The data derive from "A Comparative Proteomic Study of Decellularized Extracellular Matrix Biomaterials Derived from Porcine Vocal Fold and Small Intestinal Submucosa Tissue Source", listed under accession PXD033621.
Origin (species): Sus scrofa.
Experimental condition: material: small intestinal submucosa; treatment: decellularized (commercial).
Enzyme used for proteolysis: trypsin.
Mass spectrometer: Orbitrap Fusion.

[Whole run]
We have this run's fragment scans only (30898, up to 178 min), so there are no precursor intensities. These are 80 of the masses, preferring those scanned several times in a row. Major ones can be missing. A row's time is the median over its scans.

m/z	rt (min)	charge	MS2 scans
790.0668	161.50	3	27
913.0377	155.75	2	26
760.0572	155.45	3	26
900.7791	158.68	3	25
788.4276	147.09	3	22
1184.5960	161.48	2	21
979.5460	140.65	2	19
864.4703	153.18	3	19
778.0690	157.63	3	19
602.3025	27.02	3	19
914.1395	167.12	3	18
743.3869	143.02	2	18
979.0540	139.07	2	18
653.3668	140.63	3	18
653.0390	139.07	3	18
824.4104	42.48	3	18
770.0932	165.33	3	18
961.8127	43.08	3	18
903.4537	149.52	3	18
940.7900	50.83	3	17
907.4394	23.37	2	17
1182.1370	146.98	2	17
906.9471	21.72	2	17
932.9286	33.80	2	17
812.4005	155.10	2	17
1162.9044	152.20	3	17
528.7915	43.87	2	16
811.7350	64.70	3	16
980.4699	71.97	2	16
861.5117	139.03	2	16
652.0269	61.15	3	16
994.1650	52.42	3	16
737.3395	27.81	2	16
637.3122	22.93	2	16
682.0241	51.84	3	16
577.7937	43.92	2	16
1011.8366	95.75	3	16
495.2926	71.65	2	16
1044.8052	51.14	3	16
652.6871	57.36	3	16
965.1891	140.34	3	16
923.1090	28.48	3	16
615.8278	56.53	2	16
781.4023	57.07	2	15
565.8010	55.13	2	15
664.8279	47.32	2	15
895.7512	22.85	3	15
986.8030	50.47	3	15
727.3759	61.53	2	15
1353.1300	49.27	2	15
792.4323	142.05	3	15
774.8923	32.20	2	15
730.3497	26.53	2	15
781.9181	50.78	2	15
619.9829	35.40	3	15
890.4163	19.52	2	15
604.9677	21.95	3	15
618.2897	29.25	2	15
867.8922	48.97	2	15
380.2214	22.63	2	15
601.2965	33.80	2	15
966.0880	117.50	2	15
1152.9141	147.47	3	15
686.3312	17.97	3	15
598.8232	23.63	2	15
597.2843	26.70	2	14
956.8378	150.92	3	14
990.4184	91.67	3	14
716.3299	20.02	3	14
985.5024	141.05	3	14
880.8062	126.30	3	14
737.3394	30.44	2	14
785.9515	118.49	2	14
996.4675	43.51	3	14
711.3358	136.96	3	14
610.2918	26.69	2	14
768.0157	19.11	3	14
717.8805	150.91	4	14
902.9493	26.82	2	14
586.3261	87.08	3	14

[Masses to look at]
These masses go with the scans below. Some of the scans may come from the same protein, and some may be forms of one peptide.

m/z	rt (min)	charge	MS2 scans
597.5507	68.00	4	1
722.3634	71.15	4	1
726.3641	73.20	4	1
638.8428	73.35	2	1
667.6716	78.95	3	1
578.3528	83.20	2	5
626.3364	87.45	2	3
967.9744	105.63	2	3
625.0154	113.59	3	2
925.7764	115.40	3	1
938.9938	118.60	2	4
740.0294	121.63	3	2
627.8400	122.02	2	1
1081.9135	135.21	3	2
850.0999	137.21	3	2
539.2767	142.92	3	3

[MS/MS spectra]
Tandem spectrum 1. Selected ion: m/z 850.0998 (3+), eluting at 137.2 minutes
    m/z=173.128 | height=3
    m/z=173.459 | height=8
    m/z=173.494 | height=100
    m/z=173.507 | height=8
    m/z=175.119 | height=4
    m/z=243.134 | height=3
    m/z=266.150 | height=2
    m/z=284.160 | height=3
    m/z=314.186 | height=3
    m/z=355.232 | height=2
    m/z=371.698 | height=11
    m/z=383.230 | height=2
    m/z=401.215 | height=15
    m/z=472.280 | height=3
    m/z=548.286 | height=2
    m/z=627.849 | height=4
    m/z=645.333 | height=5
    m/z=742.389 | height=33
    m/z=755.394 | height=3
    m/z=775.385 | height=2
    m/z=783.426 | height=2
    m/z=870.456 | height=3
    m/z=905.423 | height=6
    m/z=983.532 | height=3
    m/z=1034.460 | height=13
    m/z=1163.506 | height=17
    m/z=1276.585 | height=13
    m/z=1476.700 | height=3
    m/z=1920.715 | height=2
Candidate: LSTVASTDILATVLEEM[Dioxidation]PPFPER [90%]
Fragment matches:
173.128: a2
175.119: y1
243.134: int(LE)
284.160: b3-18
371.698: y6^2
383.230: b4-18
401.215: y3
472.280: b5
548.286: y4
645.333: y5
742.389: y6
775.385: b8
870.456: b9-18
905.423: y7
983.532: b10-18
1034.460: y8
1163.506: y9
1276.585: y10
1476.700: y12

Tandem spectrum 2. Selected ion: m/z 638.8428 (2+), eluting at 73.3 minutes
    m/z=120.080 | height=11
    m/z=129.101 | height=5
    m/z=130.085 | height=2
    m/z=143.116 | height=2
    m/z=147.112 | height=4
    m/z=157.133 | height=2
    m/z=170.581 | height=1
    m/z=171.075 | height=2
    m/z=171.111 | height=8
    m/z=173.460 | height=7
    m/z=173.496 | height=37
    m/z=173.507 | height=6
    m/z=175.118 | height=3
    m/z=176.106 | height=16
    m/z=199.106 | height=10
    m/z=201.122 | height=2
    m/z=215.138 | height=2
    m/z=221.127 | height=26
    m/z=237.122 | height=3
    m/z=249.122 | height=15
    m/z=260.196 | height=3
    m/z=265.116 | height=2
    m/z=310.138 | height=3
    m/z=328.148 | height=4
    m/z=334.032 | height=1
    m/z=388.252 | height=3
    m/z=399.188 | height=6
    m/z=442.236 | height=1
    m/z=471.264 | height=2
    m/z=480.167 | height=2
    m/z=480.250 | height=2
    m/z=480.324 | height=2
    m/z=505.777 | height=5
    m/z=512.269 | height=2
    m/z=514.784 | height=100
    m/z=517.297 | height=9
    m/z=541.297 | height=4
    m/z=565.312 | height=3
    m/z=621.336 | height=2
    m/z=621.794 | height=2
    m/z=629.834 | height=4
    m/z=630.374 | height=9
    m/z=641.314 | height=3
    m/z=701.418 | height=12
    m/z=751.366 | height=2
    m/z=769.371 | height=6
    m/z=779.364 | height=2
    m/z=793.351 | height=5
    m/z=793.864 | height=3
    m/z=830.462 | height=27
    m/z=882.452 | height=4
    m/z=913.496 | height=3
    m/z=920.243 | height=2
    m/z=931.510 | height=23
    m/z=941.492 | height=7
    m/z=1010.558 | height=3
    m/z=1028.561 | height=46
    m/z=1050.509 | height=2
Candidate: FTPTEAIEQLK [99%]
Fragment matches:
120.080: imm(F)
129.101: y1-18
130.085: y1-17
147.112: y1
171.111: int(TP-28)
199.106: int(TP)
221.127: a2
249.122: b2
260.196: y2
310.138: int(PTE-18)
328.148: int(PTE)
388.252: y3
399.188: int(PTEA)
505.777: y9-18^2
512.269: int(PTEAI)
514.784: y9^2
517.297: y4
565.312: y10^2
629.834: precursor-18^2
630.374: y5
641.314: int(PTEAIE)
701.418: y6
830.462: y7
913.496: y8-18
931.510: y8
1010.558: y9-18
1028.561: y9

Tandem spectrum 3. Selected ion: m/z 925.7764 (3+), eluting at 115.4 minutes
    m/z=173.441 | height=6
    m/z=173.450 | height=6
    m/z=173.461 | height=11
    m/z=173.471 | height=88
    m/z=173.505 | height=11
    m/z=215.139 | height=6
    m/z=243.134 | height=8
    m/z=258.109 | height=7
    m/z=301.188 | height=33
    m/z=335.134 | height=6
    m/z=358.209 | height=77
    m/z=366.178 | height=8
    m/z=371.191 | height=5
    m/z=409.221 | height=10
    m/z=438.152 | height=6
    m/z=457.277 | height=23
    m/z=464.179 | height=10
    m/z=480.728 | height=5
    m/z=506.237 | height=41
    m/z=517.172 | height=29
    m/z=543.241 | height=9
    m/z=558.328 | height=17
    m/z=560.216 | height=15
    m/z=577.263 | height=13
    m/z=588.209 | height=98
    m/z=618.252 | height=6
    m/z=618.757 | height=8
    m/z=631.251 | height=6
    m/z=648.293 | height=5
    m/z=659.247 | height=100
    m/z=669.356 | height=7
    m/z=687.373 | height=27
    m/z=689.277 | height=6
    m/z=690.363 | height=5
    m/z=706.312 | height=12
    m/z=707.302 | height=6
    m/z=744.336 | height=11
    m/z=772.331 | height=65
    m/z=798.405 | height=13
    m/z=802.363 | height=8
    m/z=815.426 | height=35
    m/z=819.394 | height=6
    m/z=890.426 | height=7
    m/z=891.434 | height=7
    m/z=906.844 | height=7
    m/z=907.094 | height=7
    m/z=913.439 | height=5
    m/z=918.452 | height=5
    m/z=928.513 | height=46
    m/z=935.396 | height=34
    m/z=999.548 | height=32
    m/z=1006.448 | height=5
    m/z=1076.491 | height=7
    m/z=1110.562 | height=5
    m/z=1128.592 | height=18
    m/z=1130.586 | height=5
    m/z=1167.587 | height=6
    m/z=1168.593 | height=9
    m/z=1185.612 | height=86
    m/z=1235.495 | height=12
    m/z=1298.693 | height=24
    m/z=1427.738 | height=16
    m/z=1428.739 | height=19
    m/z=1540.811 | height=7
Candidate: HIDC[Trioxidation]AAIYGNELEIGEALQETVGPGK [90%]
Fragment matches:
215.139: int(EL-28)
243.134: int(EL)
258.109: int(QE)
301.188: y3
335.134: int(YGN)
358.209: y4
366.178: b3
371.191: int(LQE)
457.277: y5
464.179: int(YGNE)
517.172: b4
558.328: y6
560.216: a5
588.209: b5
618.252: b11^2
618.757: b11^2 M+1
631.251: a6
659.247: b6
669.356: y7-18
687.373: y7
744.336: a7
772.331: b7
798.405: y8-17
815.426: y8
928.513: y9
935.396: b8
999.548: y10
1128.592: y11
1168.593: y12-17
1185.612: y12
1235.495: b11
1298.693: y13
1427.738: y14
1428.739: y14 M+1
1540.811: y15

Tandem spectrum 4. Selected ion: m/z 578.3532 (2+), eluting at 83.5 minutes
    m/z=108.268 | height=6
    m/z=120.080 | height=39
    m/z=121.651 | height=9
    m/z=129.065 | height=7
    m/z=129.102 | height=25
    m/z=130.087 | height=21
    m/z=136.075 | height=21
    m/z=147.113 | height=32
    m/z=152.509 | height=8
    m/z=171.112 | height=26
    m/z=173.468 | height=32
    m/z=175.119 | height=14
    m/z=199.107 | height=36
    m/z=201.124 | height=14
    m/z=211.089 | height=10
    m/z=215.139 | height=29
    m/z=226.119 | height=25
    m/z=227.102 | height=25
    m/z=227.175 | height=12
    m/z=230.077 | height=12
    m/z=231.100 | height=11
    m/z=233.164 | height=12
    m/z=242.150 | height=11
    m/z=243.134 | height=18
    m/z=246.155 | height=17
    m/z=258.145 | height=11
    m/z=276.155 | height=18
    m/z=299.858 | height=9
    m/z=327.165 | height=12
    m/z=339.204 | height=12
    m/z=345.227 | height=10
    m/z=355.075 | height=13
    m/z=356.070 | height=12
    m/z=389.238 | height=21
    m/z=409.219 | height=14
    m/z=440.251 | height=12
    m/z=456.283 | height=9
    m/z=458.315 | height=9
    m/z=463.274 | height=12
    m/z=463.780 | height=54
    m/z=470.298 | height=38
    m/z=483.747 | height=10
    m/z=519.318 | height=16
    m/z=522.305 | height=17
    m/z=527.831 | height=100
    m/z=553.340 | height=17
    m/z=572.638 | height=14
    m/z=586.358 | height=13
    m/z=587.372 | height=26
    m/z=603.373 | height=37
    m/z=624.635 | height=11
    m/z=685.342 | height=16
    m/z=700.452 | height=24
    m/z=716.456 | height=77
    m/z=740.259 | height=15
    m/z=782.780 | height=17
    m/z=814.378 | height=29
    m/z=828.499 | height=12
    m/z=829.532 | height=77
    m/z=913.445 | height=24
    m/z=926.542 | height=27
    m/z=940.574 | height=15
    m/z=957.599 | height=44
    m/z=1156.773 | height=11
Candidate: TPQIITILEK [99%]
Fragment matches:
129.102: y1-18
130.087: y1-17
147.113: y1
171.112: a2
199.107: b2
215.139: int(IT)
226.119: int(PQ)
227.175: int(II)
242.150: int(QI)
243.134: int(LE)
258.145: y2-18
276.155: y2
327.165: b3
339.204: int(PQI)
389.238: y3
440.251: b4
456.283: int(QIIT)
470.298: y8-18^2
519.318: y9-17^2
527.831: y9^2
553.340: b5
603.373: y5
716.456: y6
829.532: y7
940.574: y8-17
957.599: y8

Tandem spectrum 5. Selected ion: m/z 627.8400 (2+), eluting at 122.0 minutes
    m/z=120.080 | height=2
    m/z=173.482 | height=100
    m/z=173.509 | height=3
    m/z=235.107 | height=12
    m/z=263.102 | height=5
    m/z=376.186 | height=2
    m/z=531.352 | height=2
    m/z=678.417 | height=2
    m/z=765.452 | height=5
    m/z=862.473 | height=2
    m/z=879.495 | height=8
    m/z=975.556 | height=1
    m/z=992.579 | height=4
Candidate: DFLNSFGTLLK [99%]
Fragment matches:
120.080: imm(F)
235.107: a2
263.102: b2
376.186: b3
531.352: y5
678.417: y6
765.452: y7
862.473: y8-17
879.495: y8
975.556: y9-17
992.579: y9

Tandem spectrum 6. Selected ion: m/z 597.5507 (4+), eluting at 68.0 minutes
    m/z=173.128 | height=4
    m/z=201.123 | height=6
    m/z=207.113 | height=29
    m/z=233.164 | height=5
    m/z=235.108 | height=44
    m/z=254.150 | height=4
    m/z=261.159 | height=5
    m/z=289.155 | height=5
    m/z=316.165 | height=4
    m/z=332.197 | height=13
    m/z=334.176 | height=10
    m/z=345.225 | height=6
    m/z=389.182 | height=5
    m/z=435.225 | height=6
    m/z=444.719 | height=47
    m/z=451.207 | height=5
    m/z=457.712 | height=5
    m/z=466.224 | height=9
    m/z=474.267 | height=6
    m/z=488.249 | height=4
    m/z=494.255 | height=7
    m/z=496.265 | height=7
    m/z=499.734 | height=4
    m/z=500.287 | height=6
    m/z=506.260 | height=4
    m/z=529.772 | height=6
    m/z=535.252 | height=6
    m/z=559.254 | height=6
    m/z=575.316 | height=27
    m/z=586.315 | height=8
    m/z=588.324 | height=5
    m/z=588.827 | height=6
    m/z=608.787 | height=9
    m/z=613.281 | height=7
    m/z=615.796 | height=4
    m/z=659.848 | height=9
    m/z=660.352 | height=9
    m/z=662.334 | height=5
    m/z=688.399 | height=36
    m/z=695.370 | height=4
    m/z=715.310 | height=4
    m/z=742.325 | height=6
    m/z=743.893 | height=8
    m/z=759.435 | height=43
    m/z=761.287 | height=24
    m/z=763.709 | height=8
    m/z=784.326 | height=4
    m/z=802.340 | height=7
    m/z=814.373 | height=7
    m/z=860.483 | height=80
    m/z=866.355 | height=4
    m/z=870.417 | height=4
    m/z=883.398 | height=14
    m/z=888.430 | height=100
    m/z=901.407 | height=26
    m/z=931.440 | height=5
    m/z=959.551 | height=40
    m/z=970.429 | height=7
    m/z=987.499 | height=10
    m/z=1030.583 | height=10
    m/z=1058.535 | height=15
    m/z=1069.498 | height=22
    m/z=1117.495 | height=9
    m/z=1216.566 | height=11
Candidate: VSVHLM[Dioxidation]DSPAFLAVPEEKEEK [35%]
Fragment matches:
316.165: int(PAF)
332.197: int(AFL)
444.719: y7^2
451.207: b8^2
494.255: y8^2
496.265: y13^3
499.734: b9^2
500.287: int(PAFLA)
529.772: y9^2
535.252: b10^2
586.315: y10^2
608.787: b11^2
613.281: int(PEEKE)
659.848: y11^2
660.352: y11^2 M+1
662.334: y5
695.370: y12^2
742.325: int(PEEKEE)
743.893: y13^2
814.373: b7
870.417: y7-18
883.398: b8-18
888.430: y7
901.407: b8
987.499: y8
1058.535: y9
1069.498: b10
1216.566: b11

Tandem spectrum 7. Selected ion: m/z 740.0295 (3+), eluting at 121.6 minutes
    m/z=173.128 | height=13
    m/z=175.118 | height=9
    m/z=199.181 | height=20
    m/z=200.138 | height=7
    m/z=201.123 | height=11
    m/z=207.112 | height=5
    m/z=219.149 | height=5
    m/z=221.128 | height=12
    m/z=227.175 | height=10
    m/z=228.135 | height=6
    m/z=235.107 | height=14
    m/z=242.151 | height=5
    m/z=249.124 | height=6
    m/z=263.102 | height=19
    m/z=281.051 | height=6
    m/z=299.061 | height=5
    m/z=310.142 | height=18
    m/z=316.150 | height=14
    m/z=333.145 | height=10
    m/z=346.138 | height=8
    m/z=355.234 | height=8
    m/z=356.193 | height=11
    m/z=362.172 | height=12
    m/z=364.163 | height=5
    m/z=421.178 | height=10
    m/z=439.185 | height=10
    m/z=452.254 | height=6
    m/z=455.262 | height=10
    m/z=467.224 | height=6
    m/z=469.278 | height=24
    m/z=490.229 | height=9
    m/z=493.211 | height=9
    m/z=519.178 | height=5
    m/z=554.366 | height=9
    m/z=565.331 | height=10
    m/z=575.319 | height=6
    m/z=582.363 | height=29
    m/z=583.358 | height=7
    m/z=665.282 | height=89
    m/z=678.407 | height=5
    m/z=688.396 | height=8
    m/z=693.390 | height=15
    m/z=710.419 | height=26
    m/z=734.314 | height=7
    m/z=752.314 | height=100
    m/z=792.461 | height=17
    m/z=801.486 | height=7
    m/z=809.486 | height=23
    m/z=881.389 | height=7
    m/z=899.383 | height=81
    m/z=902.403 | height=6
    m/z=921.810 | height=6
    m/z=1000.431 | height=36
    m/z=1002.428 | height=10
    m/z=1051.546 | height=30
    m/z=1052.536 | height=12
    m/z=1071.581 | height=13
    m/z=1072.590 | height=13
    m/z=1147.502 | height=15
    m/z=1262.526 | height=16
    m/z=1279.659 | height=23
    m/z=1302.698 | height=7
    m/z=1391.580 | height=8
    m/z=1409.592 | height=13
Candidate: ILQNIQVFDFTFSPEEM[Dioxidation]K [90%]
Fragment matches:
199.181: a2
200.138: int(NI-28)
207.112: int(FS-28)
221.128: int(FT-28)
227.175: b2
228.135: int(NI)
235.107: int(FS)
242.151: int(LQ)
249.124: int(FT)
263.102: int(FD)
310.142: y2
333.145: y5^2
355.234: b3
356.193: int(LQN)
362.172: int(VFD)
421.178: y3-18
439.185: y3
452.254: b4-17
455.262: int(NIQV)
469.278: b4
490.229: int(QVFD)
519.178: int(PEEM[Dioxidation])
554.366: a5
565.331: b5-17
582.363: b5
665.282: y5
693.390: b6-17
710.419: b6
752.314: y6
792.461: b7-17
809.486: b7
899.383: y7
1000.431: y8
1071.581: b9
1072.590: b9 M+1
1147.502: y9
1262.526: y10
1391.580: y11-18
1409.592: y11

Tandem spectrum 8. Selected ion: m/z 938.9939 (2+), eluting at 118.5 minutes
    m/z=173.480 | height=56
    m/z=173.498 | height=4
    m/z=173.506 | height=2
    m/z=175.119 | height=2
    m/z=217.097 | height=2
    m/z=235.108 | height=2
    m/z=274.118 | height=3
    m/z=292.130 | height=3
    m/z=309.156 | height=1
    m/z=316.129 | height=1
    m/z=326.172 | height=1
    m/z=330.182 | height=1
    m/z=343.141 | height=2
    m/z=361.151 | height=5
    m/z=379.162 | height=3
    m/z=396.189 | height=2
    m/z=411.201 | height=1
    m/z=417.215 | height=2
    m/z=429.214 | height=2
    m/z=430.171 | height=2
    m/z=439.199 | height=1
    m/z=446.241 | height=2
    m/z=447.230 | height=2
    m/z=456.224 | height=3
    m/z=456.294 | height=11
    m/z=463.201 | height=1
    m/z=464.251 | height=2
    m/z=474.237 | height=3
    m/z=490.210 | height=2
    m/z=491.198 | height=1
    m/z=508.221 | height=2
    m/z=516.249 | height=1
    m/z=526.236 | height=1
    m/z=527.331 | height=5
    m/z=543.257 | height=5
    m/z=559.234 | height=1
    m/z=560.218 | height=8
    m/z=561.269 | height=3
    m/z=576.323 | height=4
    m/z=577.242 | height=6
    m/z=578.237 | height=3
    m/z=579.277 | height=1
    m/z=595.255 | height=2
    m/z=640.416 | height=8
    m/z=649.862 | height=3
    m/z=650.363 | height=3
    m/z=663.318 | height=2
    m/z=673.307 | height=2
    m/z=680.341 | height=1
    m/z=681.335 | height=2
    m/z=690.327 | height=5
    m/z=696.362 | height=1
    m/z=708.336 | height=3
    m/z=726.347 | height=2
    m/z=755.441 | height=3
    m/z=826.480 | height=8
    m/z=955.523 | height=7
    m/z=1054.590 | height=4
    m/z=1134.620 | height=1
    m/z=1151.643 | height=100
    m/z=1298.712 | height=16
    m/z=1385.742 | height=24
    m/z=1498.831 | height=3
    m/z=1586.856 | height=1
Candidate: GSFSLSFPVEADLAPIAR [99%]
Fragment matches:
175.119: y1
217.097: int(SF-18)
235.108: int(SF)
274.118: b3-18
292.130: b3
326.172: int(PVE)
361.151: b4-18
379.162: b4
456.294: y4
474.237: b5-18
527.331: y5
561.269: b6-18
576.323: y11^2
579.277: b6
640.416: y6
649.862: y12^2
650.363: y12^2 M+1
708.336: b7-18
726.347: b7
755.441: y7
826.480: y8
955.523: y9
1054.590: y10
1134.620: y11-17
1151.643: y11
1298.712: y12
1385.742: y13
1498.831: y14

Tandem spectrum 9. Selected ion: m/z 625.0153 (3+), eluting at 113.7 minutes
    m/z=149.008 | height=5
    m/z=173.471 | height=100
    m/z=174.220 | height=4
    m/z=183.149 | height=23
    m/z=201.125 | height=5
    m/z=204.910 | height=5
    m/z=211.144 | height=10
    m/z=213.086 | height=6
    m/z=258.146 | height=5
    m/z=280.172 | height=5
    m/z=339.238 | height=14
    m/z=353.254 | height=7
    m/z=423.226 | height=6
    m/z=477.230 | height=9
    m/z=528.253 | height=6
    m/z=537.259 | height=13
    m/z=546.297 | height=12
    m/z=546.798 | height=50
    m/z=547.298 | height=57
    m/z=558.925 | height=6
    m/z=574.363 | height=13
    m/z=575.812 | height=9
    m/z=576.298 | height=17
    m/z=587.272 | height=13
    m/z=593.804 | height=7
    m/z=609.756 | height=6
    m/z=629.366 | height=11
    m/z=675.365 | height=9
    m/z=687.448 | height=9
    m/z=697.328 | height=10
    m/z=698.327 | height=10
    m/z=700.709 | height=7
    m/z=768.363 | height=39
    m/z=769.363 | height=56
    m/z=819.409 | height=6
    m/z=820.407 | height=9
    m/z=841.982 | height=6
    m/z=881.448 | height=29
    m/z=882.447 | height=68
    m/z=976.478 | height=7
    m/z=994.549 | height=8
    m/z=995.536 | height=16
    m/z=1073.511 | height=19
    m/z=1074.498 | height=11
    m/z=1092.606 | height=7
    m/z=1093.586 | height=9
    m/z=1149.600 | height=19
Candidate: LLIYAILPDGEVVGDSAK [90%]
Fragment matches:
201.125: y2-17
477.230: y5
528.253: y11-18^2
537.259: y11^2
574.363: b5
576.298: y6
593.804: y12^2
675.365: y7
687.448: b6
1073.511: y11

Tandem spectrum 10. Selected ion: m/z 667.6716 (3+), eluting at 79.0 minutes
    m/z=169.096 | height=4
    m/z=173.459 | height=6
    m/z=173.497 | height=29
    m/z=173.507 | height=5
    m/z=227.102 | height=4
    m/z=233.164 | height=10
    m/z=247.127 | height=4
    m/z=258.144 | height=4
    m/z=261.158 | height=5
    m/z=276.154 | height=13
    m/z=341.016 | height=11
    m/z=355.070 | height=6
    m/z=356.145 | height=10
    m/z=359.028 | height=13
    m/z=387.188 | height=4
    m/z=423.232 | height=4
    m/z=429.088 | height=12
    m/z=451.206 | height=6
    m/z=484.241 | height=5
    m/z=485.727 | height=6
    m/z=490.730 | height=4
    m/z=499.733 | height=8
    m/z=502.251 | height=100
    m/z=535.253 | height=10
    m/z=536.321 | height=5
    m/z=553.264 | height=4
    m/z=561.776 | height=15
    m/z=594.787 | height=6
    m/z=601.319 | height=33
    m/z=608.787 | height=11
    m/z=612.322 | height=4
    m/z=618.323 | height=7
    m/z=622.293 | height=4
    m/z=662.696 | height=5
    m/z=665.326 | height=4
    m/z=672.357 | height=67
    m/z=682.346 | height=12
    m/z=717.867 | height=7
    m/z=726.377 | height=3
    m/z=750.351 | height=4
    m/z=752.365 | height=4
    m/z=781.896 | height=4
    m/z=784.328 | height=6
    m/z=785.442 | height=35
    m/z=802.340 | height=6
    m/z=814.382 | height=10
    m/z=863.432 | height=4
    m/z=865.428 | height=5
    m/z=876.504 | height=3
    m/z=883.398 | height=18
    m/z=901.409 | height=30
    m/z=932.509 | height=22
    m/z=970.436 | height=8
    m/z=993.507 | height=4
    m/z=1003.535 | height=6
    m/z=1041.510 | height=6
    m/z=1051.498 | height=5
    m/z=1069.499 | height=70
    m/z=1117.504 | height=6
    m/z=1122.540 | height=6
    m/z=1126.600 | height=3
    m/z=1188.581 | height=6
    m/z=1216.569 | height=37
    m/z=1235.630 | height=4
Candidate: VSVHLM[Dioxidation]DSPAFLAVPEEK [90%]
Fragment matches:
169.096: b2-18
227.102: int(PE)
233.164: int(FL-28)
258.144: y2-18
261.158: int(FL)
276.154: y2
356.145: int(PEE)
387.188: y3-18
423.232: b4
451.206: b8^2
484.241: y4-18
490.730: b9-18^2
499.733: b9^2
502.251: y4
535.253: b10^2
536.321: b5
601.319: y5
608.787: b11^2
665.326: b12^2
672.357: y6
785.442: y7
814.382: b7
863.432: b16^2
883.398: b8-18
901.409: b8
932.509: y8
1003.535: y9
1041.510: a10
1051.498: b10-18
1069.499: b10
1216.569: b11

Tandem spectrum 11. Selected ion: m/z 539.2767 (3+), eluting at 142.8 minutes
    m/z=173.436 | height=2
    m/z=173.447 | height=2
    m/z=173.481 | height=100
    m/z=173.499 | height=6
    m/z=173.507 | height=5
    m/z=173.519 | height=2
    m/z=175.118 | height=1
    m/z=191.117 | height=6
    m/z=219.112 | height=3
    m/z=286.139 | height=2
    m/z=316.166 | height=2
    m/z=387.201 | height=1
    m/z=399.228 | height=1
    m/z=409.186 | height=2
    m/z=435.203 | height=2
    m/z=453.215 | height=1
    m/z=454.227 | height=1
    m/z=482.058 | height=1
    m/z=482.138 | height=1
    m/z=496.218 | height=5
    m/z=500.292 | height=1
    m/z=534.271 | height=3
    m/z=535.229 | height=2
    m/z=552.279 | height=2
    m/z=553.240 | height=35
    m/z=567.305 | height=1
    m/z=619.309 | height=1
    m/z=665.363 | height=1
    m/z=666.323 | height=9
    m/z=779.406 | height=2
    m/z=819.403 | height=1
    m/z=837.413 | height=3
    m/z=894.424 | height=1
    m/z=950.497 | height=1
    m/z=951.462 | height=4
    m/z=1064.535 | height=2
Candidate: AFFSVLGDLLGSAM[Dioxidation]R [90%]
Fragment matches:
175.118: y1
191.117: a2
219.112: b2
286.139: int(LGD)
409.186: y3
435.203: b4-18
453.215: b4
496.218: y4
534.271: b5-18
535.229: y5-18
552.279: b5
553.240: y5
665.363: b6
666.323: y6
779.406: y7
819.403: b8-18
837.413: b8
894.424: y8
950.497: b9
951.462: y9
1064.535: y10

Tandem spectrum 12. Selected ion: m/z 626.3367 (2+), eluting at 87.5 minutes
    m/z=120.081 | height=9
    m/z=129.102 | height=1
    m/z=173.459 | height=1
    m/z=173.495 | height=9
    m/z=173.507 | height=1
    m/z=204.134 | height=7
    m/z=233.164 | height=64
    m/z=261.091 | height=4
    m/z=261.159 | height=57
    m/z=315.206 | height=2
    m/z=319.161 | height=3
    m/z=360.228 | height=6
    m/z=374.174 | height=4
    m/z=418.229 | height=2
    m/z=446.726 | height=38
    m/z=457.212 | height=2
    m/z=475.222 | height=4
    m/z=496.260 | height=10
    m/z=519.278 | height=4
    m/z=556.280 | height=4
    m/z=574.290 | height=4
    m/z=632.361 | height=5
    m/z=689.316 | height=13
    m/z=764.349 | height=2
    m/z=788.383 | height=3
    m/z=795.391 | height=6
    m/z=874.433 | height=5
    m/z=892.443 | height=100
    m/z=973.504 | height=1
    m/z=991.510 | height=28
Candidate: FIVPM[Dioxidation]LTVDGK [90%]
Fragment matches:
120.081: imm(F)
129.102: y1-18
204.134: y2
233.164: a2
261.091: int(PM[Dioxidation])
261.159: b2
319.161: y3
360.228: b3
374.174: int(PM[Dioxidation]L)
418.229: y4
446.726: y8^2
475.222: int(PM[Dioxidation]LT)
496.260: y9^2
519.278: y5
574.290: int(PM[Dioxidation]LTV)
632.361: y6
689.316: int(PM[Dioxidation]LTVD)
795.391: y7
874.433: y8-18
892.443: y8
973.504: y9-18
991.510: y9

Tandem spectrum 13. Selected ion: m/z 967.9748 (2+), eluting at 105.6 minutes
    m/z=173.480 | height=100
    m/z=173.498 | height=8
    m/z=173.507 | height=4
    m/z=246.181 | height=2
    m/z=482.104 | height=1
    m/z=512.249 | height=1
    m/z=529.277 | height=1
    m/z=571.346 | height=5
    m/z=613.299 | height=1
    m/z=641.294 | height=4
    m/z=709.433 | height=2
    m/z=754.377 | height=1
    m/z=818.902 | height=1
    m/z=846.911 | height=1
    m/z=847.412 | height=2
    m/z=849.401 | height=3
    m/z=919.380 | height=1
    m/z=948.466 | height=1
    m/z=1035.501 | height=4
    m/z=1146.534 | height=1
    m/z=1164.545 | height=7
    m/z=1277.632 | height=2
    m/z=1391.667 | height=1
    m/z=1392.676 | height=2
Candidate: LEGPFNIESVM[Dioxidation]DPIDVK [90%]
Fragment matches:
246.181: y2
571.346: y5
641.294: b6-17
754.377: b7-17
846.911: y15^2
847.412: y15^2 M+1
849.401: y7
948.466: y8
1035.501: y9
1146.534: y10-18
1164.545: y10
1277.632: y11
1391.667: y12
1392.676: y12 M+1

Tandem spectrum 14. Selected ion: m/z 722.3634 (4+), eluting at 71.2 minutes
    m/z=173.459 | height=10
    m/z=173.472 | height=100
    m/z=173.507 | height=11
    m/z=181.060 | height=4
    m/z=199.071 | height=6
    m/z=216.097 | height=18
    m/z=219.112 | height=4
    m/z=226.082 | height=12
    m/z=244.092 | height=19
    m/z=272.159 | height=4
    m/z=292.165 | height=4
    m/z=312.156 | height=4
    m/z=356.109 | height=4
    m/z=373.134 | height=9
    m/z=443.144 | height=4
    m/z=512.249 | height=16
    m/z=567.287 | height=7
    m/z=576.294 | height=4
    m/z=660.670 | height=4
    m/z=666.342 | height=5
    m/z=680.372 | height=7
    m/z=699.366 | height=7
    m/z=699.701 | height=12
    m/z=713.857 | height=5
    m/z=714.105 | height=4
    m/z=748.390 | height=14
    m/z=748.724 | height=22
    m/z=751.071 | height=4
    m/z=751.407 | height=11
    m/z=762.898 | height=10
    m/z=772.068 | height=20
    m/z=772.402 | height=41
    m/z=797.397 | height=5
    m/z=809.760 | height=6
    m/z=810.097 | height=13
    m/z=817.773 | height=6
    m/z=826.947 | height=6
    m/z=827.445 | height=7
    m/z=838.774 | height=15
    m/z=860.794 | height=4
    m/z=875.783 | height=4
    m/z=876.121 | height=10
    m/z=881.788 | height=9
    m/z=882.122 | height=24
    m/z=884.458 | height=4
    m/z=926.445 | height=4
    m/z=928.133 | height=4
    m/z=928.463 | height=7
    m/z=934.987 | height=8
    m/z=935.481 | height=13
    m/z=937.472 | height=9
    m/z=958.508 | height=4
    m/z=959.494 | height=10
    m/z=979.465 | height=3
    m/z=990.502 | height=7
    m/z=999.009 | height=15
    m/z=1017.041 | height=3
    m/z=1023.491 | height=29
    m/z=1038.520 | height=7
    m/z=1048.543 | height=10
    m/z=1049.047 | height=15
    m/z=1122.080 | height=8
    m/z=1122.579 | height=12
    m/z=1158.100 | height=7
Candidate: NEESLAFVQTDKPIYKPEQTVM[Oxidation]FR [99%]
Fragment matches:
216.097: a2
226.082: b2-18
244.092: b2
272.159: int(SLA)
356.109: b3-17
373.134: b3
443.144: b4-17
512.249: y8^2
567.287: y9-18^2
576.294: y9^2
666.342: y16^3
699.366: y17^3
699.701: y17^3 M+1
748.390: y18^3
748.724: y18^3 M+1
762.898: y12^2
772.068: y19^3
772.402: y19^3 M+1
797.397: y6
809.760: y20^3
810.097: y20^3 M+1
826.947: y13^2
827.445: y13^2 M+1
838.774: y21^3
881.788: y22^3
882.122: y22^3 M+1
884.458: y14^2
926.445: y7
934.987: y15^2
935.481: y15^2 M+1
959.494: y8-64
990.502: y16-17^2
999.009: y16^2
1023.491: y8
1048.543: y17^2
1049.047: y17^2 M+1
1122.080: y18^2
1122.579: y18^2 M+1

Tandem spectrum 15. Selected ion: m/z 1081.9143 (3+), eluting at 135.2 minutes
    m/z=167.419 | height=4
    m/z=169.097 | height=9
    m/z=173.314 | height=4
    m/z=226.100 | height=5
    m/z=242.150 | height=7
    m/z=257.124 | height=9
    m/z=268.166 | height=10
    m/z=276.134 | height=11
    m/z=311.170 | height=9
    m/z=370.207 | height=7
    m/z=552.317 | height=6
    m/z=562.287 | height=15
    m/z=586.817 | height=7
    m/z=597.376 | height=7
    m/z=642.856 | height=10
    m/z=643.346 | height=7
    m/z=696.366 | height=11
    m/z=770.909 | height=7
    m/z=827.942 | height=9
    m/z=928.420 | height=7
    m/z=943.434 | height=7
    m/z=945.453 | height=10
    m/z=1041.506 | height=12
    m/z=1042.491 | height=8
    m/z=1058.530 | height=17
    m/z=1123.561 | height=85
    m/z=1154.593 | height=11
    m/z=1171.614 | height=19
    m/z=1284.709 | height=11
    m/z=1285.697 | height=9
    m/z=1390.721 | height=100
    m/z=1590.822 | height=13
Candidate: FQVNNDNLLLLQQISLPAVPGEYSITATGK [90%]
Fragment matches:
169.097: int(PA)
242.150: int(LQ)
257.124: int(QQ)
268.166: int(PAV)
276.134: b2
370.207: int(LQQ)
562.287: y11^2
928.420: b8-17
945.453: b8
1041.506: b9-17
1058.530: b9
1123.561: y11
1154.593: b10-17
1171.614: b10
1284.709: b11
1390.721: y14
1590.822: y16

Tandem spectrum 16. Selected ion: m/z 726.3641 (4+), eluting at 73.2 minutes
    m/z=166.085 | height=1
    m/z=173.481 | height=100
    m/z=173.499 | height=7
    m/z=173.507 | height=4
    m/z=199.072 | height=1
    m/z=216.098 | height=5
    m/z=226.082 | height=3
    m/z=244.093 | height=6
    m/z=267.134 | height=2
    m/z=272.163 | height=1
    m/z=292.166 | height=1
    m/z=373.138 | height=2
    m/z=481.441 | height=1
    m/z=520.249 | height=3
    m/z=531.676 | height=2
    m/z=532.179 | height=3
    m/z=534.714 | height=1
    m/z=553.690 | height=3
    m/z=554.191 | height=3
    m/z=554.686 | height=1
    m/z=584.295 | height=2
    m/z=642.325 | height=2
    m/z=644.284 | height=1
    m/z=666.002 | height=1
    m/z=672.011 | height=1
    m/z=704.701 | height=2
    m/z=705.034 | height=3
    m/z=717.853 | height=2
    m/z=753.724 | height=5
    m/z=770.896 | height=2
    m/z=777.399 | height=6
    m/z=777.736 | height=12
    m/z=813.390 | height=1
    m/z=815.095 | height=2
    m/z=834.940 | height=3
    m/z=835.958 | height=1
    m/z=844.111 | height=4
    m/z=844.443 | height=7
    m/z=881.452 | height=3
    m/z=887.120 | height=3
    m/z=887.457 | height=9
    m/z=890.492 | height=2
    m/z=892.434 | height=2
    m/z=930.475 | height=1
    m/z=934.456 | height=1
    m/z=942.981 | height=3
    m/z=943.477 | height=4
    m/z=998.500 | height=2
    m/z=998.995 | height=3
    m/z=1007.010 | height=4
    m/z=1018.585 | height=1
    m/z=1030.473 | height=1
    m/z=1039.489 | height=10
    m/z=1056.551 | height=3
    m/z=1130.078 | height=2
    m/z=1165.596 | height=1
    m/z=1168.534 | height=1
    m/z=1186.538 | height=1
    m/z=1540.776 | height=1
Compared with scan 14, the neutral mass is about 16.00 Da heavier. Shared peaks include scan 14's b2 and b3. Shifted by that mass, divided by the ion's charge: scan 14's y6 to 813.390, y8 to 1039.489, y8^2 to 520.249, y12^2 to 770.896, y13^2 to 834.940.
Candidate: NEESLAFVQTDKPIYKPEQTVM[Dioxidation]FR [80%]
Fragment matches:
216.098: a2
226.082: b2-18
244.093: b2
272.163: int(SLA)
373.138: b3
520.249: y8^2
584.295: y4
644.284: b6
704.701: y17^3
705.034: y17^3 M+1
753.724: y18^3
770.896: y12^2
777.399: y19^3
777.736: y19^3 M+1
813.390: y6
815.095: y20^3
834.940: y13^2
844.111: y21^3
844.443: y21^3 M+1
887.120: y22^3
887.457: y22^3 M+1
934.456: y15-17^2
942.981: y15^2
943.477: y15^2 M+1
998.500: y16-17^2
998.995: y16-17^2 M+1
1007.010: y16^2
1039.489: y8
1056.551: y17^2
1130.078: y18^2
1165.596: y19^2
1540.776: y12

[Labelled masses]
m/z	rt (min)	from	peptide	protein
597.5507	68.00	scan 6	VSVHLM[Dioxidation]DSPAFLAVPEEKEEK (only a guess)	A2M, if the peptide is right
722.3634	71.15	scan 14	NEESLAFVQTDKPIYKPEQTVM[Oxidation]FR	A2M
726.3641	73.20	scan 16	NEESLAFVQTDKPIYKPEQTVM[Dioxidation]FR (uncertain)	A2M, if the peptide is right
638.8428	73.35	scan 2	FTPTEAIEQLK	Complement component C9 (A0A8D1TYD7)
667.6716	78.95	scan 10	VSVHLM[Dioxidation]DSPAFLAVPEEK	A2M
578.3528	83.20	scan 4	TPQIITILEK	A2M
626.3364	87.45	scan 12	FIVPM[Dioxidation]LTVDGK	AKR1A1
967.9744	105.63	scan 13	LEGPFNIESVM[Dioxidation]DPIDVK	GPC6
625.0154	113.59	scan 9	LLIYAILPDGEVVGDSAK	A2M
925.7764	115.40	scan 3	HIDC[Trioxidation]AAIYGNELEIGEALQETVGPGK	AKR1A1
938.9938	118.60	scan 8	GSFSLSFPVEADLAPIAR	A2M
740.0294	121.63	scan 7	ILQNIQVFDFTFSPEEM[Dioxidation]K	AKR1A1
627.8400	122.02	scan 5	DFLNSFGTLLK	GUCY1A1
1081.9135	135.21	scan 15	FQVNNDNLLLLQQISLPAVPGEYSITATGK	A2M
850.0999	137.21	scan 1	LSTVASTDILATVLEEM[Dioxidation]PPFPER	a variant or close relative of AP-2 complex subunit alpha (A0A480T870)
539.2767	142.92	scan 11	AFFSVLGDLLGSAM[Dioxidation]R	A2M

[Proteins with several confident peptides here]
- Scans 3, 7 and 12: 3 peptides of Aldo-keto reductase family 1 member A1 (AKR1A1, P50578). These scans cover residues 43-68, 270-287 and 298-308 of its 325 residues.
- Scans 4, 8, 9, 10, 11, 14 and 15: 7 peptides of Alpha-2-macroglobulin (A2M, A0A8D1JCS4). These scans cover residues 124-147, 283-292, 570-605, 877-894, 999-1013 and 1343-1372 of its 1526 residues. Scans 6 and 16 may belong here too.